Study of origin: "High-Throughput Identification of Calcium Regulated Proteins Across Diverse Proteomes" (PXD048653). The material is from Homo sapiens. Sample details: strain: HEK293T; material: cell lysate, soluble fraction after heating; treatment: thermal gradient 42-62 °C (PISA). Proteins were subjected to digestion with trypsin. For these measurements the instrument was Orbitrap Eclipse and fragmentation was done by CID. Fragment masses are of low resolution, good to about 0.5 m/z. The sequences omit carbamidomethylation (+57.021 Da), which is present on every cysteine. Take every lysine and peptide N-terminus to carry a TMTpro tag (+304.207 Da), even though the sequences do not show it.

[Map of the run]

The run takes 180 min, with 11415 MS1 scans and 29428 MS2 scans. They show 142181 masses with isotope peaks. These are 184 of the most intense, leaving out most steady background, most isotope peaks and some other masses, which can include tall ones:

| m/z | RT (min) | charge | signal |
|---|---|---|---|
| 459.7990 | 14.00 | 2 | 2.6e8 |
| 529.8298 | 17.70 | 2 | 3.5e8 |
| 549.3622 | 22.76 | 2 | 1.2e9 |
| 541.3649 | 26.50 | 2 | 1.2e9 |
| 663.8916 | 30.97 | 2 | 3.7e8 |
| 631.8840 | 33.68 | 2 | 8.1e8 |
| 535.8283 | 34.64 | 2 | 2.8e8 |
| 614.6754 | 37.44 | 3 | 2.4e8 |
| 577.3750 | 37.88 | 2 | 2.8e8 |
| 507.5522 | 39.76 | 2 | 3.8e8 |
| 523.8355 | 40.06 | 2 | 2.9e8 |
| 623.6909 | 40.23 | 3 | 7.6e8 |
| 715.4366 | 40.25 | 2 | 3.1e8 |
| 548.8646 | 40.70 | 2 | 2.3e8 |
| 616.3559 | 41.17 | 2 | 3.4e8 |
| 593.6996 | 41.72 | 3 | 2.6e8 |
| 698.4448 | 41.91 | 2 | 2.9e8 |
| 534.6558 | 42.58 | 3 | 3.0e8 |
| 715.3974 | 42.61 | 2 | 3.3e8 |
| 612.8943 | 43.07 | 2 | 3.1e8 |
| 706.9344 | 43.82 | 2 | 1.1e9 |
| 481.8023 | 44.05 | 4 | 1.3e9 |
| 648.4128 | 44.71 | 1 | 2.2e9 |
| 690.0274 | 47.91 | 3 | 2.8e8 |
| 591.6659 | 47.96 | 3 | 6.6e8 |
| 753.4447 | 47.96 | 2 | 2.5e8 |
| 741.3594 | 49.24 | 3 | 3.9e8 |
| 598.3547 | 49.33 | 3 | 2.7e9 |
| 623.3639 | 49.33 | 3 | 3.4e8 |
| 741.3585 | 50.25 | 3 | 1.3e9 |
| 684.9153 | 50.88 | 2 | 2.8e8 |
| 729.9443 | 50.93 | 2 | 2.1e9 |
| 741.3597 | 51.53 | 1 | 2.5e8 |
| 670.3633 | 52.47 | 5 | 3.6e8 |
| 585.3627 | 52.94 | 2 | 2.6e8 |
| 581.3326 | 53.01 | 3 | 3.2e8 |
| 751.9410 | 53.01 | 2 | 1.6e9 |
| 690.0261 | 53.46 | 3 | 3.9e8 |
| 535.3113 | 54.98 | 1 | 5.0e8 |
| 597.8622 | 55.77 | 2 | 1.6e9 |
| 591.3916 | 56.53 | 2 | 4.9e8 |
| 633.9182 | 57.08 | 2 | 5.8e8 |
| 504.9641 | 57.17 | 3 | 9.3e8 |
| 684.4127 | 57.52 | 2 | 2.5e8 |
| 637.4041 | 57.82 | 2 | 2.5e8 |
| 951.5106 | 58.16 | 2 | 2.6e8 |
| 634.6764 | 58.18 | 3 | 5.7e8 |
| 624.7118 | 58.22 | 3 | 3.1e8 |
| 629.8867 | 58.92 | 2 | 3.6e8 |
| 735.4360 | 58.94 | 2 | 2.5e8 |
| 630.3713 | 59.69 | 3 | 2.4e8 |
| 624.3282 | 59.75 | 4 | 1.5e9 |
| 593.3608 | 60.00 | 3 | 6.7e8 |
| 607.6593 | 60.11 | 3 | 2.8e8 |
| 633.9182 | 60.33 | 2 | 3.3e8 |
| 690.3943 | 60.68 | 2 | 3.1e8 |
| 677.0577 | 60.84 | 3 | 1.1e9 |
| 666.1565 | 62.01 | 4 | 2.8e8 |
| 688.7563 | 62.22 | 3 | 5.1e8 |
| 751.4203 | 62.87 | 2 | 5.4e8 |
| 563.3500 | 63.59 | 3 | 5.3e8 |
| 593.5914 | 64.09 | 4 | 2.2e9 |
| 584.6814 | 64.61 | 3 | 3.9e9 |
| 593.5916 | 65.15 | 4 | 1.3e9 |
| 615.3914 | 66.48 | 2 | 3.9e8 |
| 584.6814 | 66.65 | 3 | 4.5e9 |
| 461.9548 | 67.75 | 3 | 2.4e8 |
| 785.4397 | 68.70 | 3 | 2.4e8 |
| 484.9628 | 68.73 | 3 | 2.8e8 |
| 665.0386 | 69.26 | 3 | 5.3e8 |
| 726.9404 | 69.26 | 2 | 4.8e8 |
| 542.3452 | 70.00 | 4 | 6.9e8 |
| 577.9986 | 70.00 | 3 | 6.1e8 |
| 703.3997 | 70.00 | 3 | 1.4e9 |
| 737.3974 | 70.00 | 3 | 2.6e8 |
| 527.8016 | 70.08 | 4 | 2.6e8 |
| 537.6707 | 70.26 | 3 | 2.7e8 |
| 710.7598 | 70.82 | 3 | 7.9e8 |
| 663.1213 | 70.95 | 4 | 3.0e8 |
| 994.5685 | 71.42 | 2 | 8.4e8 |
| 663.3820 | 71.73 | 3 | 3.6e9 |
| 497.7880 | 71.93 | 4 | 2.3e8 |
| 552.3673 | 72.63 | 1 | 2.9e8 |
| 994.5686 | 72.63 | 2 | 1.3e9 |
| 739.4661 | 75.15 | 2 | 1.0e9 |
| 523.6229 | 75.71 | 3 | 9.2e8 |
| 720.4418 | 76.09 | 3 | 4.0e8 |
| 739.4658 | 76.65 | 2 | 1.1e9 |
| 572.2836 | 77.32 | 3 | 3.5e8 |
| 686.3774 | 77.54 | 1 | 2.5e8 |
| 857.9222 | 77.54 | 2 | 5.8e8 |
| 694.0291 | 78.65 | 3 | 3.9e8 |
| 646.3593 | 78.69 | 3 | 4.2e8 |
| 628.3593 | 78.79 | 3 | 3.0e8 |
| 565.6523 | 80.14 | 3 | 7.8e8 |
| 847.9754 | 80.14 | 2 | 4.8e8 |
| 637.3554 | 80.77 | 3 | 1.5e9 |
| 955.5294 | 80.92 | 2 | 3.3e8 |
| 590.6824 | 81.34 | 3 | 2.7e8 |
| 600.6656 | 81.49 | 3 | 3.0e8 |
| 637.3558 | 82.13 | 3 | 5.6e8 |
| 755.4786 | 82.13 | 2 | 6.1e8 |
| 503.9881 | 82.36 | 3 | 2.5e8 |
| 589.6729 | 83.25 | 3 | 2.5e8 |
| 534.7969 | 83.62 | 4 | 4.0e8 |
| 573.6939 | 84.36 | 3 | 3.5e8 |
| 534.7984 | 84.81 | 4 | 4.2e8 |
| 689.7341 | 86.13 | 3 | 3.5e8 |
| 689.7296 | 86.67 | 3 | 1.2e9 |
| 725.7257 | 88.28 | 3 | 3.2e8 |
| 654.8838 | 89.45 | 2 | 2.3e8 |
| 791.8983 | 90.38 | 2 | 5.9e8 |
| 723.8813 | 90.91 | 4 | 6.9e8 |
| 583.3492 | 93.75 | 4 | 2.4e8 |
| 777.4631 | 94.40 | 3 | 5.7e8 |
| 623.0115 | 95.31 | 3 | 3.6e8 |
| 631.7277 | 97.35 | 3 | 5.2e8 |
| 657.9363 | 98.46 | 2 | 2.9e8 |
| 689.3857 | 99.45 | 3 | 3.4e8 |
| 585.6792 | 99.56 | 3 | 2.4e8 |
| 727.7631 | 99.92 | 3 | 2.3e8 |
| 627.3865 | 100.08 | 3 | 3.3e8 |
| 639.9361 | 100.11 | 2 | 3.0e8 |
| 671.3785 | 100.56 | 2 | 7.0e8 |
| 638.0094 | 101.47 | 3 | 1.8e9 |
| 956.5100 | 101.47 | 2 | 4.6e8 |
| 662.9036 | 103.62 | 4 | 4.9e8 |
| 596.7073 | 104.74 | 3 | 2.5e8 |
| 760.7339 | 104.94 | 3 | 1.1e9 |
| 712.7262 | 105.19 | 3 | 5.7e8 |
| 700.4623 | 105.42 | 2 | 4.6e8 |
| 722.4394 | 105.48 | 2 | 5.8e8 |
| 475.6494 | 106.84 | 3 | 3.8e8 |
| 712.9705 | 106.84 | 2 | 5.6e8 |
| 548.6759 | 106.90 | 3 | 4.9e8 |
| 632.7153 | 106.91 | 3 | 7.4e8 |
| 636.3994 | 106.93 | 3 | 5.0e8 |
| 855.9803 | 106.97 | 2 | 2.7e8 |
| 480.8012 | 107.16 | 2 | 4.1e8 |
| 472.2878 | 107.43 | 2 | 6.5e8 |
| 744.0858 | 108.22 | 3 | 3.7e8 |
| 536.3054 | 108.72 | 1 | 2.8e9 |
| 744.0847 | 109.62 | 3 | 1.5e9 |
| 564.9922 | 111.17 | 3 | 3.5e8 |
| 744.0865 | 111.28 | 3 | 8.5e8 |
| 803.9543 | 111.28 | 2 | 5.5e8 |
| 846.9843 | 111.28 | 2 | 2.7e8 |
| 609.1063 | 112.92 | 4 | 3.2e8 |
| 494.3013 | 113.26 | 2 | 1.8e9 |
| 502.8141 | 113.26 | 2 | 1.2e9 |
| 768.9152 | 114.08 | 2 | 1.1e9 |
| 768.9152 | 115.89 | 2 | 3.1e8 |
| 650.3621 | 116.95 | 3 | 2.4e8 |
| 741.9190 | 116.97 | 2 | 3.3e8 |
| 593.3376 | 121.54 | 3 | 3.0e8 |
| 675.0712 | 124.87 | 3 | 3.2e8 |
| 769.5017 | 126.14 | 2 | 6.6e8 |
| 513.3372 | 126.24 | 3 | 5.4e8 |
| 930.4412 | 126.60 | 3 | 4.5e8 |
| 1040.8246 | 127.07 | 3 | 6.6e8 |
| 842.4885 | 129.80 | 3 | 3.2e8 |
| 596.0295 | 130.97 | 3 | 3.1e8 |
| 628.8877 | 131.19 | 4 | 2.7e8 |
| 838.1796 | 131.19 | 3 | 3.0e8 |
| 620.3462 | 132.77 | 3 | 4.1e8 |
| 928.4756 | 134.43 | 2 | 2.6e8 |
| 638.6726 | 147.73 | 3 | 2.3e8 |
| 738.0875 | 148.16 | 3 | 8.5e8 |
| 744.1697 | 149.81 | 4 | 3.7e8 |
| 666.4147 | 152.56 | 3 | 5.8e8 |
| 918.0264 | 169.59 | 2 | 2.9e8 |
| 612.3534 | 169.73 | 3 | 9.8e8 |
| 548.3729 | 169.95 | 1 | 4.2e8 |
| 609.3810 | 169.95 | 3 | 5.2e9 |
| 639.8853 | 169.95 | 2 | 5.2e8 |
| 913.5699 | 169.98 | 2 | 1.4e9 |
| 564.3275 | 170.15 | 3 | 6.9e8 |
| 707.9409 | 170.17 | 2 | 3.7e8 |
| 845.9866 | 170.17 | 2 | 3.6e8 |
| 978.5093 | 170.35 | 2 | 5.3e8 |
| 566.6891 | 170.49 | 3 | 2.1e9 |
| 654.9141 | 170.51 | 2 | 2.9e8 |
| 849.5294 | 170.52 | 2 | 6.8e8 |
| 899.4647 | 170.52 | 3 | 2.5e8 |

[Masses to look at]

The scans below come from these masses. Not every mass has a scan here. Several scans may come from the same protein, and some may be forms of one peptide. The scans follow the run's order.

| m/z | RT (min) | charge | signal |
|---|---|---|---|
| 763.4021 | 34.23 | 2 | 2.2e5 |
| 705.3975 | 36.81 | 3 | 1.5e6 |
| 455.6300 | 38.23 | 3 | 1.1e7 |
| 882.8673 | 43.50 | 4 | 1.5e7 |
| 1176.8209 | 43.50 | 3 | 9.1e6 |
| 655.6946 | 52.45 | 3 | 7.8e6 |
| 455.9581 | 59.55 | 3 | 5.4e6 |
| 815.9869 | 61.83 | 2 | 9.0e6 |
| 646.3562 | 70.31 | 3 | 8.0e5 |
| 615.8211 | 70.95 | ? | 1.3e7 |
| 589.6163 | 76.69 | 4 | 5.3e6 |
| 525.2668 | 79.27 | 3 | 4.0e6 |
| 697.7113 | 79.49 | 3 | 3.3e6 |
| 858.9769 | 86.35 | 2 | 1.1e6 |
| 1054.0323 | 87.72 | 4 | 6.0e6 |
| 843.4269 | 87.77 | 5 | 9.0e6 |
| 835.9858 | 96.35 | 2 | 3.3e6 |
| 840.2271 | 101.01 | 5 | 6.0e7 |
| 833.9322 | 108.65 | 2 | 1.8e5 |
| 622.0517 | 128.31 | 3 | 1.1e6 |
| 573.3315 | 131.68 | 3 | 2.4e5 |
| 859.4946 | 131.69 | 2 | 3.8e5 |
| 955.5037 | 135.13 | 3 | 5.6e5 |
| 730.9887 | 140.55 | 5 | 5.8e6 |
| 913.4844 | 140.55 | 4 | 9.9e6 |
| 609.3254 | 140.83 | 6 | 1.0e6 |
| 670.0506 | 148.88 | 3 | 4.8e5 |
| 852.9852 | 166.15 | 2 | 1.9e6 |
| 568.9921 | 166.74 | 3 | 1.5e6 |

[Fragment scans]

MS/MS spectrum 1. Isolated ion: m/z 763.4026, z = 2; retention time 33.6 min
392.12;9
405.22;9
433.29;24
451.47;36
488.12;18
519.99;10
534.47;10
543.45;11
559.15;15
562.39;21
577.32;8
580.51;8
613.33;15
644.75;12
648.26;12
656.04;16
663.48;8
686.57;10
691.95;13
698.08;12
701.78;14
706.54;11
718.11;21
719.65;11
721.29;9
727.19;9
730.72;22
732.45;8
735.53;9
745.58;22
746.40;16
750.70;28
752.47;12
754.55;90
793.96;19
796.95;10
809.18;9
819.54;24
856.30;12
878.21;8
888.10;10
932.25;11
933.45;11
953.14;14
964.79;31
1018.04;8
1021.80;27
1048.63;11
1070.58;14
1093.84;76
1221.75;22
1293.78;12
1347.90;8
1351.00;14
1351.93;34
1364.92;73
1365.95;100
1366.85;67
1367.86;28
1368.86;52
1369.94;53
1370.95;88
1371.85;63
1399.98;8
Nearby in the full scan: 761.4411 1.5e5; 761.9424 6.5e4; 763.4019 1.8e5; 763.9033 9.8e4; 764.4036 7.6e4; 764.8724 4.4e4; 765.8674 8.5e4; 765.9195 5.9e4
ID: QETSSLACGLR
Estimated confidence: very high
Identified fragments: 964.79 y9+; 1093.84 y10+; 433.29 b1+; 562.39 b2+; 663.48 b3+; 750.70 b4+; 1021.80 b7+; 1351.93 b10+; 819.54 b5-H2O+; 1221.75 b9-NH3+; 534.47 a2+; 754.55 precursor-H2O++

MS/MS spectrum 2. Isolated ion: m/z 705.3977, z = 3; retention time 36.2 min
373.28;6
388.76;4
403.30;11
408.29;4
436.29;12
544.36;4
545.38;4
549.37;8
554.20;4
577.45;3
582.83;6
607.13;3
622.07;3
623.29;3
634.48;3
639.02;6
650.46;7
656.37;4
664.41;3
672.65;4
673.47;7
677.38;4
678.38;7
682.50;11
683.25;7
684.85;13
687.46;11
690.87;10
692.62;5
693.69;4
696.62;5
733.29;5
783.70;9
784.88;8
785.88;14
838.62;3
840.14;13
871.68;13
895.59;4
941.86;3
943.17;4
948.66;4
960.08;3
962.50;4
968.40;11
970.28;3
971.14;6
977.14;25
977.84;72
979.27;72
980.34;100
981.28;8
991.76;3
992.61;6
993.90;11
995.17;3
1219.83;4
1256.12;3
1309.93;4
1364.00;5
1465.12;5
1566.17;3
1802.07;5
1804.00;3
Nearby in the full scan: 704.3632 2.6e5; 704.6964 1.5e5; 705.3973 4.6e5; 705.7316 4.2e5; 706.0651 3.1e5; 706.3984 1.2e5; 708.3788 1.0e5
ID: MITTSGPTSEKPTR
Estimated confidence: very high
Identified fragments: 373.28 y3+; 403.30 y4++; 1219.83 y8+; 639.02 y9++; 682.50 y10++; 783.70 y12++; 840.14 y13++; 436.29 b1+; 549.37 b2+; 650.46 b3+; 838.62 b5+; 895.59 b6+; 992.61 b7+; 871.68 b11++; 673.47 y10-H2O++; 408.29 a1+

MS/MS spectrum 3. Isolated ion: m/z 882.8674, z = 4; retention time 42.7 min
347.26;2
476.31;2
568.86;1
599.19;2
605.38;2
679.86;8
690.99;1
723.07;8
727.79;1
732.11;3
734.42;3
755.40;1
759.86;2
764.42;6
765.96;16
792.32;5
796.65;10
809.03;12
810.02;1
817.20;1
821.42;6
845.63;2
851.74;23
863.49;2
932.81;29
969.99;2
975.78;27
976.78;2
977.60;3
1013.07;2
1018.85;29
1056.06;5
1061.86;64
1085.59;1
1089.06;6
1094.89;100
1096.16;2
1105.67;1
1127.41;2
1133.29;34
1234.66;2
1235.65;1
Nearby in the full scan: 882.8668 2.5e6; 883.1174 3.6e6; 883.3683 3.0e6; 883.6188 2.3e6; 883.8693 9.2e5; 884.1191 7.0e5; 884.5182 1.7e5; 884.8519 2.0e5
ID: SRDEDNDEDEERLEEEEQNEEEEVDN
Estimated confidence: very high
Identified fragments: 734.42 y6+; 977.60 y8+; 1234.66 y10+; 792.32 b4+; 679.86 b14+++; 723.07 b15+++; 765.96 b16+++; 809.03 b17+++; 851.74 b18+++; 932.81 b20+++; 975.78 b21+++; 1061.86 b23+++; 1094.89 b24+++; 1018.85 b22+++ or b14++; 1235.65 y10+ isotope

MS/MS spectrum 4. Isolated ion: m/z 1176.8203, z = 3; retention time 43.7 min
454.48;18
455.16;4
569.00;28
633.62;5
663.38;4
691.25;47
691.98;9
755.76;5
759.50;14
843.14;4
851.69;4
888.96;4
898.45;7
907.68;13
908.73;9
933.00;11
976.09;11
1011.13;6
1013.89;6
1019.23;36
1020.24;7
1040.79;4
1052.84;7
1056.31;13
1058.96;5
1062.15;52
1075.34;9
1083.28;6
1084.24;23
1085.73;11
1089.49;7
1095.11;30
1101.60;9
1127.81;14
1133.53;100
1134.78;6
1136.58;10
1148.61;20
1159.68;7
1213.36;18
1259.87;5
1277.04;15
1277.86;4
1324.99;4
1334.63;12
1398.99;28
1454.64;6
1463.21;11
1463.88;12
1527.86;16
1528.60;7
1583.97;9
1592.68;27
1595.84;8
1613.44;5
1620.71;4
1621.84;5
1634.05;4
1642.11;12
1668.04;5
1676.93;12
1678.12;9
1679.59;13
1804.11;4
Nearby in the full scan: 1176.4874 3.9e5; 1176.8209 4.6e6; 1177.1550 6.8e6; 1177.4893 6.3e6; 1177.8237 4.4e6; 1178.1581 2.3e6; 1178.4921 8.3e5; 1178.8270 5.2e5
ID: SRDEDNDEDEERLEEEEQNEEEEVDN
Estimated confidence: high
Identified fragments: 663.38 b3+; 907.68 b5+; 454.48 b5++; 1136.58 b7+; 569.00 b7++; 633.62 b8++; 691.25 b9++; 1019.23 b14++; 1277.04 b18++; 1620.71 b11-H2O+; 908.73 b5+ isotope

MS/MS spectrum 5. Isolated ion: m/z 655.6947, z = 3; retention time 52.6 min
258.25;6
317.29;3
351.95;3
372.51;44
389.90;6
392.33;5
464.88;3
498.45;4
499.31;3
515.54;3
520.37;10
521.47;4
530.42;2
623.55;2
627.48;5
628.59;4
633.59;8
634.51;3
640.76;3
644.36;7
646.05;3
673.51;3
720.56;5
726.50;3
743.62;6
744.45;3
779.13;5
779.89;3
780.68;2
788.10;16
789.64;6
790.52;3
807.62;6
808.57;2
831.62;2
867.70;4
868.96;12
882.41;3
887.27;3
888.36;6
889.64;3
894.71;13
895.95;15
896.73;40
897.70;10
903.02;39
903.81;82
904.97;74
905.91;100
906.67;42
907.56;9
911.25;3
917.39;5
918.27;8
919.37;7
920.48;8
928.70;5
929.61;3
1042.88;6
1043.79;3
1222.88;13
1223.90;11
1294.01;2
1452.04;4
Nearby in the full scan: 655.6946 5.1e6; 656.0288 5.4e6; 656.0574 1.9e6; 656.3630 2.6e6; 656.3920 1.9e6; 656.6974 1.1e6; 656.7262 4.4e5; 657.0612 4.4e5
ID: SQISSVNSDVEALRR
Estimated confidence: very high
Identified fragments: 515.54 y4+; 743.62 y6+; 372.51 y6++; 530.42 y9++; 623.55 y11++; 392.33 b1+; 520.37 b2+; 633.59 b3+; 720.56 b4+; 807.62 b5+; 1222.88 b9+; 895.95 b14++; 498.45 y4-NH3+; 627.48 y5-NH3+; 789.64 b5-H2O+; 889.64 b6-NH3+; 521.47 b2+ isotope; 634.51 b3+ isotope; 744.45 y6+ isotope; 808.57 b5+ isotope; 1223.90 b9+ isotope

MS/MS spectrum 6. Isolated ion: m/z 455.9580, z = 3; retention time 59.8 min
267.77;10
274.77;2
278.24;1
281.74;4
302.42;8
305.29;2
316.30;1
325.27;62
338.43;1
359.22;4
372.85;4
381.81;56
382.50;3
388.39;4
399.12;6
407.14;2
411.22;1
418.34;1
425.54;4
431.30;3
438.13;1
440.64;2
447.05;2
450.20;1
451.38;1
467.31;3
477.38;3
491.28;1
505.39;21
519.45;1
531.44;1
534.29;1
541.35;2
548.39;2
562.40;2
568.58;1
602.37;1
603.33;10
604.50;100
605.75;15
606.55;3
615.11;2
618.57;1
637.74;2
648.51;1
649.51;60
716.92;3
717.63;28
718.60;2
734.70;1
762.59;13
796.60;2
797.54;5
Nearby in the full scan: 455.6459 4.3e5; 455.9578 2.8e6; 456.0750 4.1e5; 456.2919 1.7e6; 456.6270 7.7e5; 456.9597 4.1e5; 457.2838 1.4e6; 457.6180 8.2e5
ID: GEIITPK
Estimated confidence: moderate
Identified fragments: 649.51 y3+; 325.27 y3++; 762.59 y4+; 381.81 y4++; 604.50 b3+; 717.63 b4+; 359.22 b4++; 372.85 y4-H2O++; 718.60 b4+ isotope

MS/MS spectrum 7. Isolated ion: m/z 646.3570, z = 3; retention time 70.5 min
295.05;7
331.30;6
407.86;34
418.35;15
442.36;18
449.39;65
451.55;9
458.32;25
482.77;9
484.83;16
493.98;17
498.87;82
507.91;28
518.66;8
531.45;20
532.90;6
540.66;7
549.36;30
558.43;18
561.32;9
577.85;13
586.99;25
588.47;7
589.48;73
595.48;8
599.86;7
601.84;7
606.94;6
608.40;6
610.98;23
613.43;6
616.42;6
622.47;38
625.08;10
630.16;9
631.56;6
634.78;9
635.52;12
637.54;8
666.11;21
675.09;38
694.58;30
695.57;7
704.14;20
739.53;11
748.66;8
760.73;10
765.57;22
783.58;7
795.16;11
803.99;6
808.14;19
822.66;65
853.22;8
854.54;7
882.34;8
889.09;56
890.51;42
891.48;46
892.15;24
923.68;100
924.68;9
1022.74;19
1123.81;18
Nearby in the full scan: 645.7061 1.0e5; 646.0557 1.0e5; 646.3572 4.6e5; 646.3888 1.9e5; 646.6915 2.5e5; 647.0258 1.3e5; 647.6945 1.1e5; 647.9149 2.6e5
ID: HFPQTVTGAYLSGVR
Estimated confidence: very high
Identified fragments: 331.30 y3+; 418.35 y4+; 531.45 y5+; 694.58 y6+; 765.57 y7+; 822.66 y8+; 923.68 y9+; 1022.74 y10+; 1123.81 y11+; 675.09 y13++; 748.66 y14++; 442.36 b1+; 589.48 b2+; 407.86 b4++; 458.32 b5++; 507.91 b6++; 558.43 b7++; 586.99 b8++; 622.47 b9++; 704.14 b10++; 760.73 b11++; 803.99 b12++; 882.34 b14++; 666.11 y13-H2O++; 739.53 y14-H2O++; 613.43 b9-H2O++; 795.16 b12-H2O++; 695.57 y6+ isotope; 924.68 y9+ isotope

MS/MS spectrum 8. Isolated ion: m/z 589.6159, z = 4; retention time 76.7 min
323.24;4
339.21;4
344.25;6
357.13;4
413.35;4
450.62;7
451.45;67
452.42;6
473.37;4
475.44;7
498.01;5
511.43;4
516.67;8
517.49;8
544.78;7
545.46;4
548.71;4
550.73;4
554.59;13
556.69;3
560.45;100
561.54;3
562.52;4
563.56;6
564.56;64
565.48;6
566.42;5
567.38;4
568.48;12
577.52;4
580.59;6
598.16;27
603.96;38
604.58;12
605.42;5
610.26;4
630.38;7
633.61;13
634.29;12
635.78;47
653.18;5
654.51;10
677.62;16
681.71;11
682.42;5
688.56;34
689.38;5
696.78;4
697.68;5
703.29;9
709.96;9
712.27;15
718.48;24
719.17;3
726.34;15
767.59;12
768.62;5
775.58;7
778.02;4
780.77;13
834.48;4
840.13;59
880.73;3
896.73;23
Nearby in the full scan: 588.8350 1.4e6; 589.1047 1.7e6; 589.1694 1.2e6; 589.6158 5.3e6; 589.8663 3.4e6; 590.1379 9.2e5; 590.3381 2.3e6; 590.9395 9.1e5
ID: KQELVTQNELLK
Estimated confidence: very high
Identified fragments: 451.45 y1+; 564.56 y2+; 677.62 y3+; 681.71 y9++; 554.59 b4++; 603.96 b5++; 654.51 b6++; 718.48 b7++; 840.13 b9++; 896.73 b10++; 452.42 y1+ isotope; 565.48 y2+ isotope

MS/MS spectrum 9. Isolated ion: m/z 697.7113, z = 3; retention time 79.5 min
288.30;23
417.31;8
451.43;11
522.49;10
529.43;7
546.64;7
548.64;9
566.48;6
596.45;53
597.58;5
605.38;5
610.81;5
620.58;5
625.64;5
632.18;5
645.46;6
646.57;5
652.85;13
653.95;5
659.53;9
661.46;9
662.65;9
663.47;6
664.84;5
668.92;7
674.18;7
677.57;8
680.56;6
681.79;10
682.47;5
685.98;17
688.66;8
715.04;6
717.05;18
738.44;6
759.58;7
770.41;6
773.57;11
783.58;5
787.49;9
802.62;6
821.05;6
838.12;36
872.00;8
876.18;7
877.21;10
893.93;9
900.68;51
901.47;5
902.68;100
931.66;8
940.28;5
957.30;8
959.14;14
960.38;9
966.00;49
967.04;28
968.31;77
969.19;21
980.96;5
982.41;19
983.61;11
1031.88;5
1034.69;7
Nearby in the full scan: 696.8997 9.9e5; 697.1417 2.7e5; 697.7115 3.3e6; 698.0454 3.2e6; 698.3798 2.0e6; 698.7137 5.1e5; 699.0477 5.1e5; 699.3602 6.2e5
ID: NMIREQDLQLEELR
Estimated confidence: very high
Identified fragments: 288.30 y2+; 417.31 y3+; 659.53 y5+; 787.49 y6+; 900.68 y7+; 715.04 y11++; 596.45 b7++; 652.85 b8++; 717.05 b9++; 773.57 b10++; 838.12 b11++; 902.68 b12++; 959.14 b13++; 770.41 y6-NH3+; 645.46 b3-H2O+

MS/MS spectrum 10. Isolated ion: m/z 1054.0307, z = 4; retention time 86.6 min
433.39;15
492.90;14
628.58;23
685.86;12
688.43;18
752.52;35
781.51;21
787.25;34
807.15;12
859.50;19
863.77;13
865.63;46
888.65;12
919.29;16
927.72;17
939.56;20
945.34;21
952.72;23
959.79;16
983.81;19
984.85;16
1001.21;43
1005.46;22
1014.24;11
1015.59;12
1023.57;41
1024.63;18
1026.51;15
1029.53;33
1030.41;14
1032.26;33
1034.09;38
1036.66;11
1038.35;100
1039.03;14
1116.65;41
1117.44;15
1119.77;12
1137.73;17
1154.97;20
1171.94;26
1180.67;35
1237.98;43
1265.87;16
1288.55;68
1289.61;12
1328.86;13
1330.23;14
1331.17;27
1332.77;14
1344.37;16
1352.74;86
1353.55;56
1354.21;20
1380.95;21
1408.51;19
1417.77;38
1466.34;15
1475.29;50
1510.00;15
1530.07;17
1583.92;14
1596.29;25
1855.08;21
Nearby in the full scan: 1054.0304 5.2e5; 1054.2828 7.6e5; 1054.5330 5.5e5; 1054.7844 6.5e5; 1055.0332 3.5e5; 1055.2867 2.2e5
ID: QGM[+15.9949]DLSANQDEETDQETFQLEIDRDTKK
Estimated confidence: very high
Identified fragments: 492.90 y3++; 628.58 y5++; 807.15 y8++; 863.77 y9++; 1001.21 y11++; 787.25 y14+++; 1237.98 y15++; 1288.55 y16++; 859.50 y16+++; 1352.74 y17++; 945.34 y18+++; 1026.51 y20+++; 1596.29 y21++; 1154.97 y24+++; 752.52 b4+; 865.63 b5+; 952.72 b6+; 1023.57 b7+; 1137.73 b8+; 1265.87 b9+; 1380.95 b10+; 1510.00 b11+; 1855.08 b14+; 1408.51 y18-H2O++; 1530.07 y20-H2O++; 1119.77 b8-H2O+; 919.29 b14-H2O++; 1024.63 b7+ isotope

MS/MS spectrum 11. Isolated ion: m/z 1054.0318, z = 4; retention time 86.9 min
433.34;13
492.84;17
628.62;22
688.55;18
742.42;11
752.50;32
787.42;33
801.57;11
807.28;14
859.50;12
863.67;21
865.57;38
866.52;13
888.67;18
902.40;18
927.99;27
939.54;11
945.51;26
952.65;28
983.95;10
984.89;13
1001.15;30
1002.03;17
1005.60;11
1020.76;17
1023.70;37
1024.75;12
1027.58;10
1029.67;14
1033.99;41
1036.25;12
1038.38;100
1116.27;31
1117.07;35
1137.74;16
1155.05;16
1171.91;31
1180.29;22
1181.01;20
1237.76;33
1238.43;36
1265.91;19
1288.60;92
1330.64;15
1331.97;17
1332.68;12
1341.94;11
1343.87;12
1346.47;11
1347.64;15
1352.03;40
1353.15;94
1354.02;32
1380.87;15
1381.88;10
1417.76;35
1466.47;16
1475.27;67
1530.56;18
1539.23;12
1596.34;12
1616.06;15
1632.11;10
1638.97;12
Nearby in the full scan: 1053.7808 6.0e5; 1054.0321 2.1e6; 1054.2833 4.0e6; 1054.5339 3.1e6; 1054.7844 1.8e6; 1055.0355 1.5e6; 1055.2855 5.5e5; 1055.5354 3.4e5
Same precursor as scan 10 and at about the same time. Recurring here: scan 10's y9++, y14+++, y15++, y16++, y16+++, y17++, y18+++ and y24+++.
ID: QGM[+15.9949]DLSANQDEETDQETFQLEIDRDTKK
Estimated confidence: very high
Identified fragments: 984.89 y3+; 628.62 y5++; 807.28 y8++; 863.67 y9++; 1116.27 y13++; 1180.29 y14++; 787.42 y14+++; 1237.76 y15++; 1288.60 y16++; 859.50 y16+++; 1353.15 y17++; 902.40 y17+++; 945.51 y18+++; 983.95 y19+++; 1539.23 y20++; 1117.07 y23+++; 1155.05 y24+++; 752.50 b4+; 865.57 b5+; 952.65 b6+; 1023.70 b7+; 1137.74 b8+; 1265.91 b9+; 1380.87 b10+; 1638.97 b12+; 1343.87 y17-H2O++; 1005.60 b7-H2O+; 433.34 b1+ or y1-H2O+; 927.99 b14++ or y10++; 866.52 b5+ isotope; 1024.75 b7+ isotope; 1381.88 b10+ isotope

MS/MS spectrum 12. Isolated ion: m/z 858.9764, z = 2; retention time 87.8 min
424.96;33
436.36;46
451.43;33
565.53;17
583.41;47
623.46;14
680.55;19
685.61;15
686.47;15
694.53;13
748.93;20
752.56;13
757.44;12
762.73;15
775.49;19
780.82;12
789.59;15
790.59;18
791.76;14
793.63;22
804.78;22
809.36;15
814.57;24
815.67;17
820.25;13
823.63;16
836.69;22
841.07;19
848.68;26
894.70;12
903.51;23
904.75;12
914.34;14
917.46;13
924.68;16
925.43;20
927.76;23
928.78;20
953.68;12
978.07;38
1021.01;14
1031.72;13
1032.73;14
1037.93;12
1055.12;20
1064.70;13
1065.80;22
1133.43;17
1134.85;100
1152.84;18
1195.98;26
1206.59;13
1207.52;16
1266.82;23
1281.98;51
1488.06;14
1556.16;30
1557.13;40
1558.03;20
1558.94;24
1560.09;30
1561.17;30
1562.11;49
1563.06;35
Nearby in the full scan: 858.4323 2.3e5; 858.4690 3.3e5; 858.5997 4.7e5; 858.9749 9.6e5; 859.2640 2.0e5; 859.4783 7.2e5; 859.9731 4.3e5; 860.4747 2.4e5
ID: MFPLTEENK
Estimated confidence: very high
Identified fragments: 451.43 y1+; 565.53 y2+; 694.53 y3+; 823.63 y4+; 924.68 y5+; 1134.85 y7+; 1281.98 y8+; 436.36 b1+; 583.41 b2+; 680.55 b3+; 793.63 b4+; 894.70 b5+; 1152.84 b7+; 1266.82 b8+

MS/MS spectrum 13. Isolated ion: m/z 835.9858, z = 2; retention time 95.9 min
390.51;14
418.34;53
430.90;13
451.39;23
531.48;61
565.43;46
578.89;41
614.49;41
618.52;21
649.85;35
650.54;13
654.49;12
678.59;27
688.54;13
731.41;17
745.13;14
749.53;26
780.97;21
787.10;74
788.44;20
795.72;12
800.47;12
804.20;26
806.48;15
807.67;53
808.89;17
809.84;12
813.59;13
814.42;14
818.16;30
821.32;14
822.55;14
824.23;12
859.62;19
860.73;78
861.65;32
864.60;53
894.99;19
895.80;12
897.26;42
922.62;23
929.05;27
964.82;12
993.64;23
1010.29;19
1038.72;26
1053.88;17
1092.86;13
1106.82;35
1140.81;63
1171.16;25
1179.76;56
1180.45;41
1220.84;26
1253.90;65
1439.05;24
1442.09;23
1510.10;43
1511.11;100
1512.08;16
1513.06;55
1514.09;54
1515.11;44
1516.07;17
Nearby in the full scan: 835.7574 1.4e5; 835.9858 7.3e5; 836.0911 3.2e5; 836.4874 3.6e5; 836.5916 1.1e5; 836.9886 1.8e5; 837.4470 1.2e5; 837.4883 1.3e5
ID: LISMDEINK
Estimated confidence: very high
Identified fragments: 451.39 y1+; 565.43 y2+; 678.59 y3+; 807.67 y4+; 922.62 y5+; 1053.88 y6+; 1140.81 y7+; 1253.90 y8+; 418.34 b1+; 531.48 b2+; 618.52 b3+; 749.53 b4+; 864.60 b5+; 993.64 b6+; 1106.82 b7+; 1220.84 b8+; 390.51 a1+

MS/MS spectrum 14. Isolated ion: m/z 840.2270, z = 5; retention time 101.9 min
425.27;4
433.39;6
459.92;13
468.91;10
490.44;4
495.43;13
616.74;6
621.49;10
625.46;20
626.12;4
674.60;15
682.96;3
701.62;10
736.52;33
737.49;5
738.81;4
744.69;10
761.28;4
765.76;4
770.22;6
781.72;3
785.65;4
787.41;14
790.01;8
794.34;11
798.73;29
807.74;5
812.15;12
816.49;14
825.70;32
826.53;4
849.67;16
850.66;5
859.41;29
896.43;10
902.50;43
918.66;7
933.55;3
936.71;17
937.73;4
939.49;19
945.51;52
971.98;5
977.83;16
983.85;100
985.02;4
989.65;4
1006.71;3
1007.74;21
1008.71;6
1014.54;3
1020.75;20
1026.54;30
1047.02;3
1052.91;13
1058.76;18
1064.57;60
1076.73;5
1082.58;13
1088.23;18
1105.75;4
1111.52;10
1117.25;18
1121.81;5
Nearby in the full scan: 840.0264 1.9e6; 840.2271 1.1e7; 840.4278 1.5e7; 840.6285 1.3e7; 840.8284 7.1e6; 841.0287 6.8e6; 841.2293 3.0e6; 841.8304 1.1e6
Against scan 10, this peptide measures about 16.00 Da lighter. Shared peaks include scan 10's y14+++, y16+++, y18+++ and y20+++. Shifted by that mass: that scan's b4+ to 736.52, b5+ to 849.67, b6+ to 936.71, b7+ to 1007.74, b8+ to 1121.81.
ID: QGMDLSANQDEETDQETFQLEIDRDTKK
Estimated confidence: very high
Identified fragments: 787.41 y14+++; 825.70 y15+++; 859.41 y16+++; 902.50 y17+++; 945.51 y18+++; 1026.54 y20+++; 1064.57 y21+++; 1088.23 y22+++; 1117.25 y23+++; 490.44 b2+; 621.49 b3+; 736.52 b4+; 849.67 b5+; 936.71 b6+; 1007.74 b7+; 1121.81 b8+; 918.66 b6-H2O+; 989.65 b7-H2O+; 983.85 y19+++ or b15++; 737.49 b4+ isotope; 850.66 b5+ isotope; 937.73 b6+ isotope; 1008.71 b7+ isotope

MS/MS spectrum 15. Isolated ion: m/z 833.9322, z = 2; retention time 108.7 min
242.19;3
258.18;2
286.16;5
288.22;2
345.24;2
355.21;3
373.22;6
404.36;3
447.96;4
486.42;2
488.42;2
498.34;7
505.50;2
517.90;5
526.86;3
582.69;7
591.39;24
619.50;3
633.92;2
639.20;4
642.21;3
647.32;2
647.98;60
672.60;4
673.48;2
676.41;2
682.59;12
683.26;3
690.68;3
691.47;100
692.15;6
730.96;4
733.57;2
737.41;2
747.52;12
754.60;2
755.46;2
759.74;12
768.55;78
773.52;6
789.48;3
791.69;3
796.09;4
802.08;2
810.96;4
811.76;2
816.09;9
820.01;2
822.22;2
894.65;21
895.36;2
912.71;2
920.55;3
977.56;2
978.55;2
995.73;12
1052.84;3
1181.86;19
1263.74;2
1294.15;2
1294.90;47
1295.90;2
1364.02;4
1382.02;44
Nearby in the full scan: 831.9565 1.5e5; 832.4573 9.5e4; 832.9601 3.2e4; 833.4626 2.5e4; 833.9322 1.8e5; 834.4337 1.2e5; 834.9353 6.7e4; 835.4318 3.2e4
ID: VNELCVEALCR
Estimated confidence: high
Identified fragments: 447.96 y3+; 647.98 y5+; 517.90 b2+

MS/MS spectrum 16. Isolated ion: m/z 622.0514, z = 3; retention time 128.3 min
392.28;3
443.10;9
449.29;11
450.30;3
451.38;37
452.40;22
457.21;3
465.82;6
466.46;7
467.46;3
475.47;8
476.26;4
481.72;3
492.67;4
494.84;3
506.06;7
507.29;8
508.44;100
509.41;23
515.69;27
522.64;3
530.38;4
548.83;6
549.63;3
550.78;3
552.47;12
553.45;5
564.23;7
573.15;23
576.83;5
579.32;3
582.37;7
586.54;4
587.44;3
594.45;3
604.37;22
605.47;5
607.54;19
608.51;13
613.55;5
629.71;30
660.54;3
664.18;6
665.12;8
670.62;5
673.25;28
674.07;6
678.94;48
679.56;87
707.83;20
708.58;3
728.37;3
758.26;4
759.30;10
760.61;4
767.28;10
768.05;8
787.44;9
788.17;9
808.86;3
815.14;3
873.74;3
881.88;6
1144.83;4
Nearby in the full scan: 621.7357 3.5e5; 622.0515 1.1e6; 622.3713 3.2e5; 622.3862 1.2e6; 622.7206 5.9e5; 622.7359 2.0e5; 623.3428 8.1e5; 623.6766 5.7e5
ID: LIEVNGVDLVGK
Estimated confidence: very high
Identified fragments: 451.38 y1+; 508.44 y2+; 607.54 y3+; 660.54 b3+; 873.74 b5+; 515.69 b7++; 1144.83 b8+; 573.15 b8++; 629.71 b9++; 678.94 b10++; 707.83 b11++; 509.41 y2+ isotope

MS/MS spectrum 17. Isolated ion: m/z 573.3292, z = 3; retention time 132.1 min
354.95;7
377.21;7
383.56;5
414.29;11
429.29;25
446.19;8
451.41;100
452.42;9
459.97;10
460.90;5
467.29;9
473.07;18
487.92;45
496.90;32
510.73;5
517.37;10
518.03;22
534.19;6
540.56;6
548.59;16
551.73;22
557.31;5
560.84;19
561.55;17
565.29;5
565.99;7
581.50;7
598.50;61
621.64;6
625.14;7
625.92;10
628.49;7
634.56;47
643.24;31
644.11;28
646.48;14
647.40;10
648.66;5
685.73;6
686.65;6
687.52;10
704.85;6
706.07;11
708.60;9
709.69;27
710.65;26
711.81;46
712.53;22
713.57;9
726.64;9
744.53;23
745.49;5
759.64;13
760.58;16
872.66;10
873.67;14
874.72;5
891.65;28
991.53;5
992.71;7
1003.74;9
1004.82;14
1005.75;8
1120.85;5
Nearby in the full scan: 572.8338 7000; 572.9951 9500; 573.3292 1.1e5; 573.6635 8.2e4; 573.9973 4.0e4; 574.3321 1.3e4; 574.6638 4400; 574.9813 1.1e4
ID: YLYFTQFK
Estimated confidence: very high
Identified fragments: 451.41 y1+; 598.50 y2+; 726.64 y3+; 414.29 y4++; 487.92 y5++; 744.53 b3+; 891.65 b4+; 446.19 b4++; 992.71 b5+; 496.90 b5++; 634.56 b7++; 708.60 y3-H2O+; 452.42 y1+ isotope; 745.49 b3+ isotope

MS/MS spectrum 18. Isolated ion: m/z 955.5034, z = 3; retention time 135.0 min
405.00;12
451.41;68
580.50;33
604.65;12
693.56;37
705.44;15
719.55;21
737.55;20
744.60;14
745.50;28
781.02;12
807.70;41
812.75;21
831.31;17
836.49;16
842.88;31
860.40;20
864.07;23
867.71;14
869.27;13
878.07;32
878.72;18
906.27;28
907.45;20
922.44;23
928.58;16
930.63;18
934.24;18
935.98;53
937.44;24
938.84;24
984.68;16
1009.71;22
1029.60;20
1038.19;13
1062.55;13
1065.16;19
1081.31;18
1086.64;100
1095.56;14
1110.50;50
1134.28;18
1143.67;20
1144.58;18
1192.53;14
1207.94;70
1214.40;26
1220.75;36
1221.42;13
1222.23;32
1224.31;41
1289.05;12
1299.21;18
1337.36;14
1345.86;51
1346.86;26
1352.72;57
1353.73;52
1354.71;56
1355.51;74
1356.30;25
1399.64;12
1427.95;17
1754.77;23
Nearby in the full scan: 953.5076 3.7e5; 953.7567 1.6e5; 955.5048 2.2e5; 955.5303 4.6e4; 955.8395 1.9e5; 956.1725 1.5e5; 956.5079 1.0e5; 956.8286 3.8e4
ID: LVEQYREQSWMTMANLEK
Estimated confidence: very high
Identified fragments: 451.41 y1+; 580.50 y2+; 693.56 y3+; 807.70 y4+; 878.72 y5+; 1009.71 y6+; 1427.95 y9+; 1224.31 y17++; 937.44 b5+; 719.55 b9++; 812.75 b10++; 878.07 b11++; 928.58 b12++; 1029.60 b14++; 1086.64 b15++; 1207.94 b17++; 705.44 y9-H2O++; 1134.28 b16-H2O++; 1110.50 y7+ or y15++; 1754.77 b11+ or y12-NH3+

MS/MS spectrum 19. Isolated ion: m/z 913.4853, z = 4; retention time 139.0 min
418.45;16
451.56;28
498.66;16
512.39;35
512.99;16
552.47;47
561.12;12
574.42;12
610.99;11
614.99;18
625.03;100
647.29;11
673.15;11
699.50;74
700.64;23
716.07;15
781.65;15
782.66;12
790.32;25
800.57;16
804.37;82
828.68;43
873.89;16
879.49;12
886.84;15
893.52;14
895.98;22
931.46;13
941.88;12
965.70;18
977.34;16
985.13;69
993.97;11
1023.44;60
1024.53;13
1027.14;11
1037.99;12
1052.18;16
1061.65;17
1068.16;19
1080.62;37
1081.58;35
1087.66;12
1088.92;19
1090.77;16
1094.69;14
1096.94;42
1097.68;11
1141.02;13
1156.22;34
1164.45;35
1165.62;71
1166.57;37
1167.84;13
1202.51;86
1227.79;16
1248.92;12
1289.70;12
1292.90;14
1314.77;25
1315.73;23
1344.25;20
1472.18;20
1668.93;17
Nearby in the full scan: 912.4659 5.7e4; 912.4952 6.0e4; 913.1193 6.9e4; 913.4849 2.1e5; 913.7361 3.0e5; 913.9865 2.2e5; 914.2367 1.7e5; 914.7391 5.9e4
ID: ASQKPQPNFPSPEYMIFDHEFTK
Estimated confidence: very high
Identified fragments: 451.56 y1+; 552.47 y2+; 699.50 y3+; 828.68 y4+; 965.70 y5+; 1080.62 y6+; 1227.79 y7+; 931.46 y12++; 1023.44 y14++; 1096.94 y15++; 1202.51 y17++; 1314.77 y19++; 512.39 b4++; 561.12 b5++; 1248.92 b6+; 625.03 b6++; 804.37 b9++; 895.98 b11++; 1090.77 b14++; 1156.22 b15++; 985.13 b20+++; 574.42 b3-NH3+; 700.64 y3+ isotope

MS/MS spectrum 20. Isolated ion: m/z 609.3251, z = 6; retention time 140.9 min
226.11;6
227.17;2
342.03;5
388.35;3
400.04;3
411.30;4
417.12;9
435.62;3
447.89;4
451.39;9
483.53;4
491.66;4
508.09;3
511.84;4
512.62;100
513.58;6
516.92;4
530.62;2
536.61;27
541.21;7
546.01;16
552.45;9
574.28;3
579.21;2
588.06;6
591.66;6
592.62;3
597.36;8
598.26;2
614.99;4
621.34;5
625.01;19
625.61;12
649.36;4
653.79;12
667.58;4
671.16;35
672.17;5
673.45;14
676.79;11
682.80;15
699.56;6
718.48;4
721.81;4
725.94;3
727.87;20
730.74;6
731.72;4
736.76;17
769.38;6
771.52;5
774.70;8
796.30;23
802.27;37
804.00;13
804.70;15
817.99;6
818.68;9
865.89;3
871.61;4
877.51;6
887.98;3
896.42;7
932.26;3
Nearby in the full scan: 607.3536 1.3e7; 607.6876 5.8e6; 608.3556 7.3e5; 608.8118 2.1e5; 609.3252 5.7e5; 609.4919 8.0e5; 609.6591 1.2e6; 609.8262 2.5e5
The same neutral mass as scan 19, in a different charge state, but 2 min later. Shared peaks include that scan's b4++, b6++, b9++, y1+, y2+ and y3+.
ID: ASQKPQPNFPSPEYMIFDHEFTK
Estimated confidence: very high
Identified fragments: 451.39 y1+; 552.45 y2+; 699.56 y3+; 671.16 y8++; 736.76 y9++; 512.62 b4++; 625.01 b6++; 673.45 b7++; 804.00 b9++

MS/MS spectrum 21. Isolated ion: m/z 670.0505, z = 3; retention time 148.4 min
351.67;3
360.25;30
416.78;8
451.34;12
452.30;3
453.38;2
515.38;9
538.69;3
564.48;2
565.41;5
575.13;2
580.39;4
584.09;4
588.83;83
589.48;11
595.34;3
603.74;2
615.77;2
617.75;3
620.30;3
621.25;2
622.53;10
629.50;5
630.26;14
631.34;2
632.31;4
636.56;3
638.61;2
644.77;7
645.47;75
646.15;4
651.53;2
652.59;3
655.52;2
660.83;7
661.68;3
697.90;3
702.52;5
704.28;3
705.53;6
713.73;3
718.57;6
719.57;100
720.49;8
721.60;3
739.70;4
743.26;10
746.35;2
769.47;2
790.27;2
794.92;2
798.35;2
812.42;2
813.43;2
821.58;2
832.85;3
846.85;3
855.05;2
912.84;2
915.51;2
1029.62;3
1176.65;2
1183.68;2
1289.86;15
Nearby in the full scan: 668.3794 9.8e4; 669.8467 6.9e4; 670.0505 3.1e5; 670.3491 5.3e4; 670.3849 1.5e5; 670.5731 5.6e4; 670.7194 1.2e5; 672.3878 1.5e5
ID: GDIDPLNFLPGNK
Estimated confidence: very high
Identified fragments: 451.34 y1+; 565.41 y2+; 622.53 y3+; 719.57 y4+; 360.25 y4++; 416.78 y5++; 652.59 y9++; 705.53 b4+; 1029.62 b7+; 515.38 b7++; 1176.65 b8+; 588.83 b8++; 1289.86 b9+; 645.47 b9++; 702.52 y4-NH3+; 452.30 y1+ isotope; 720.49 y4+ isotope

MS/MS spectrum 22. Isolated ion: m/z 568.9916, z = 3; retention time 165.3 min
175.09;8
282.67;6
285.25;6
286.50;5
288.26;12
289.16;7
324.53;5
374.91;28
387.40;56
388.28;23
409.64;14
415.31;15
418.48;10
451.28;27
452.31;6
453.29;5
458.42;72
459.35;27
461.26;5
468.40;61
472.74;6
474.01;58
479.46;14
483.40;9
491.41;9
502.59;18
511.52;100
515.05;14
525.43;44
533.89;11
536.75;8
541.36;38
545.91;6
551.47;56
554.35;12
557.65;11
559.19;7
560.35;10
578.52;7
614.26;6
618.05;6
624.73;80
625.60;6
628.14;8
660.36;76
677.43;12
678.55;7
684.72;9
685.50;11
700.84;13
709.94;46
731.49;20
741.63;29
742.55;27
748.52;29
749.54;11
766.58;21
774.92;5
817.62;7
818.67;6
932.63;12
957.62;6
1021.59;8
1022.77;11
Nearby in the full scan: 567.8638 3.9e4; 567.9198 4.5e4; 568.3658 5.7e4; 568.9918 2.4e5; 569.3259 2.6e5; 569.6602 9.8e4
ID: DAWASEGLLAVLR
Estimated confidence: very high
Identified fragments: 175.09 y1+; 288.26 y2+; 387.40 y3+; 458.42 y4+; 684.72 y6+; 741.63 y7+; 957.62 y9+; 479.46 y9++; 515.05 y10++; 491.41 b2+; 677.43 b3+; 748.52 b4+; 418.48 b5++; 1021.59 b7+; 511.52 b7++; 624.73 b9++; 817.62 b5-H2O+; 474.01 b6-H2O++; 502.59 b7-H2O++; 459.35 y4+ isotope; 678.55 b3+ isotope; 749.54 b4+ isotope

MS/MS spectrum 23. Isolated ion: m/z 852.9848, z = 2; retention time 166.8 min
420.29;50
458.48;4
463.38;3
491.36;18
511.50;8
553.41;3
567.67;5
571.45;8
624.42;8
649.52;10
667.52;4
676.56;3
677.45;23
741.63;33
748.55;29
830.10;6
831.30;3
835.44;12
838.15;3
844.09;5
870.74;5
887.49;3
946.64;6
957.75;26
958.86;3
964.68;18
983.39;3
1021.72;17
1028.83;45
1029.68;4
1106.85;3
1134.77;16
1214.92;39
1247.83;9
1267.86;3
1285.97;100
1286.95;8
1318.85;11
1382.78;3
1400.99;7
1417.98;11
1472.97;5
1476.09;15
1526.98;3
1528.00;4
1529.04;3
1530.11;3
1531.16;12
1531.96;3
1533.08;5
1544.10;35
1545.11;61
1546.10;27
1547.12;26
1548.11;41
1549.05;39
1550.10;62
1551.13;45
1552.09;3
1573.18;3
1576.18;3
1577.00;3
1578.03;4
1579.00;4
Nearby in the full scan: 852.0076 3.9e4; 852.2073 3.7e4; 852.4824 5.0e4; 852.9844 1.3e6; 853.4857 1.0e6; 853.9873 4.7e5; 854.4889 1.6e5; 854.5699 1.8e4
The same neutral mass as scan 22, in a different charge state, but 2 min later. Recurring here: scan 22's b2+, b3+, b4+, b7+, y4+, y7+ and y9+.
ID: DAWASEGLLAVLR
Estimated confidence: very high
Identified fragments: 458.48 y4+; 571.45 y5+; 741.63 y7+; 870.74 y8+; 957.75 y9+; 1028.83 y10+; 1214.92 y11+; 1285.97 y12+; 420.29 b1+; 491.36 b2+; 677.45 b3+; 748.55 b4+; 835.44 b5+; 964.68 b6+; 1021.72 b7+; 1134.77 b8+; 1247.83 b9+; 1318.85 b10+; 1417.98 b11+; 1531.16 b12+; 553.41 y5-H2O+; 667.52 y6-NH3+; 1267.86 y12-H2O+; 946.64 b6-H2O+; 463.38 a2+; 649.52 a3+; 1106.85 a8+; 844.09 precursor-H2O++; 958.86 y9+ isotope; 1029.68 y10+ isotope; 1286.95 y12+ isotope

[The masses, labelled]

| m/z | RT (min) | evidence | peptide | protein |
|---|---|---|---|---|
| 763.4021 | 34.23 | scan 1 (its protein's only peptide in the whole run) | QETSSLACGLR | ARFGEF1 (rests on one peptide) |
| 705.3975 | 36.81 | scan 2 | MITTSGPTSEKPTR | MAP3K7 |
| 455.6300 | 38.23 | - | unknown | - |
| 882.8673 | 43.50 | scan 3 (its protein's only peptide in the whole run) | SRDEDNDEDEERLEEEEQNEEEEVDN | POLE3 (rests on one peptide) |
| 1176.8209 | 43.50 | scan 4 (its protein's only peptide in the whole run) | SRDEDNDEDEERLEEEEQNEEEEVDN | POLE3 (rests on one peptide) |
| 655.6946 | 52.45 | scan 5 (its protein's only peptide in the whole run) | SQISSVNSDVEALRR | MPRIP (rests on one peptide) |
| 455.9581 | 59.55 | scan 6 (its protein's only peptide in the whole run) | GEIITPK (uncertain) | SYTL5, if the peptide is right (rests on one peptide) |
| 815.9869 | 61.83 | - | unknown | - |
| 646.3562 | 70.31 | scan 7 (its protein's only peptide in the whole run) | HFPQTVTGAYLSGVR | KDM1B (rests on one peptide) |
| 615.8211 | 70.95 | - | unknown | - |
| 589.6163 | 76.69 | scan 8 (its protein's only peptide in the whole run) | KQELVTQNELLK | TNIP1 (rests on one peptide) |
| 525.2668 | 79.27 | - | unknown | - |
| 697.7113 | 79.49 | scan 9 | NMIREQDLQLEELR | USO1 |
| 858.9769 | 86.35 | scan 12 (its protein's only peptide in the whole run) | MFPLTEENK | PUS10 (rests on one peptide) |
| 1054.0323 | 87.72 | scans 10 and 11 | QGM[+15.9949]DLSANQDEETDQETFQLEIDRDTKK | FSCN1 |
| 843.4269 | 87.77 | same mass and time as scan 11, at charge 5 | QGM[+15.9949]DLSANQDEETDQETFQLEIDRDTKK | FSCN1 |
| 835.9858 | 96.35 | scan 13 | LISMDEINK | TSNAX |
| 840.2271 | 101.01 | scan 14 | QGMDLSANQDEETDQETFQLEIDRDTKK | FSCN1 |
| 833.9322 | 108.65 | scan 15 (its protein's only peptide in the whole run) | VNELCVEALCR | SETX (rests on one peptide) |
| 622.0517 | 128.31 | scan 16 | LIEVNGVDLVGK | PARD3 |
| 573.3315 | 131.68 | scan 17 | YLYFTQFK | MYDGF |
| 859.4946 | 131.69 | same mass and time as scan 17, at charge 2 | YLYFTQFK | MYDGF |
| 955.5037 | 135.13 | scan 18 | LVEQYREQSWMTMANLEK | DNAJC21 |
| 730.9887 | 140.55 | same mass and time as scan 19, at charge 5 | ASQKPQPNFPSPEYMIFDHEFTK | USO1 |
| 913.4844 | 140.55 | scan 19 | ASQKPQPNFPSPEYMIFDHEFTK | USO1 |
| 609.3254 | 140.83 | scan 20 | ASQKPQPNFPSPEYMIFDHEFTK | USO1 |
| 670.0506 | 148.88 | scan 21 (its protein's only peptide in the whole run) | GDIDPLNFLPGNK | LCA5 (rests on one peptide) |
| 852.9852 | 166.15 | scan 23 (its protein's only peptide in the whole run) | DAWASEGLLAVLR | RCCD1 (rests on one peptide) |
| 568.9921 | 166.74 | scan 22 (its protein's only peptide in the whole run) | DAWASEGLLAVLR | RCCD1 (rests on one peptide) |

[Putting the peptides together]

- Scans 9, 19 and 20: 2 peptides of General vesicular transport factor p115 (USO1, O60763). These scans cover residues 593-615 and 657-670 of its 962 residues.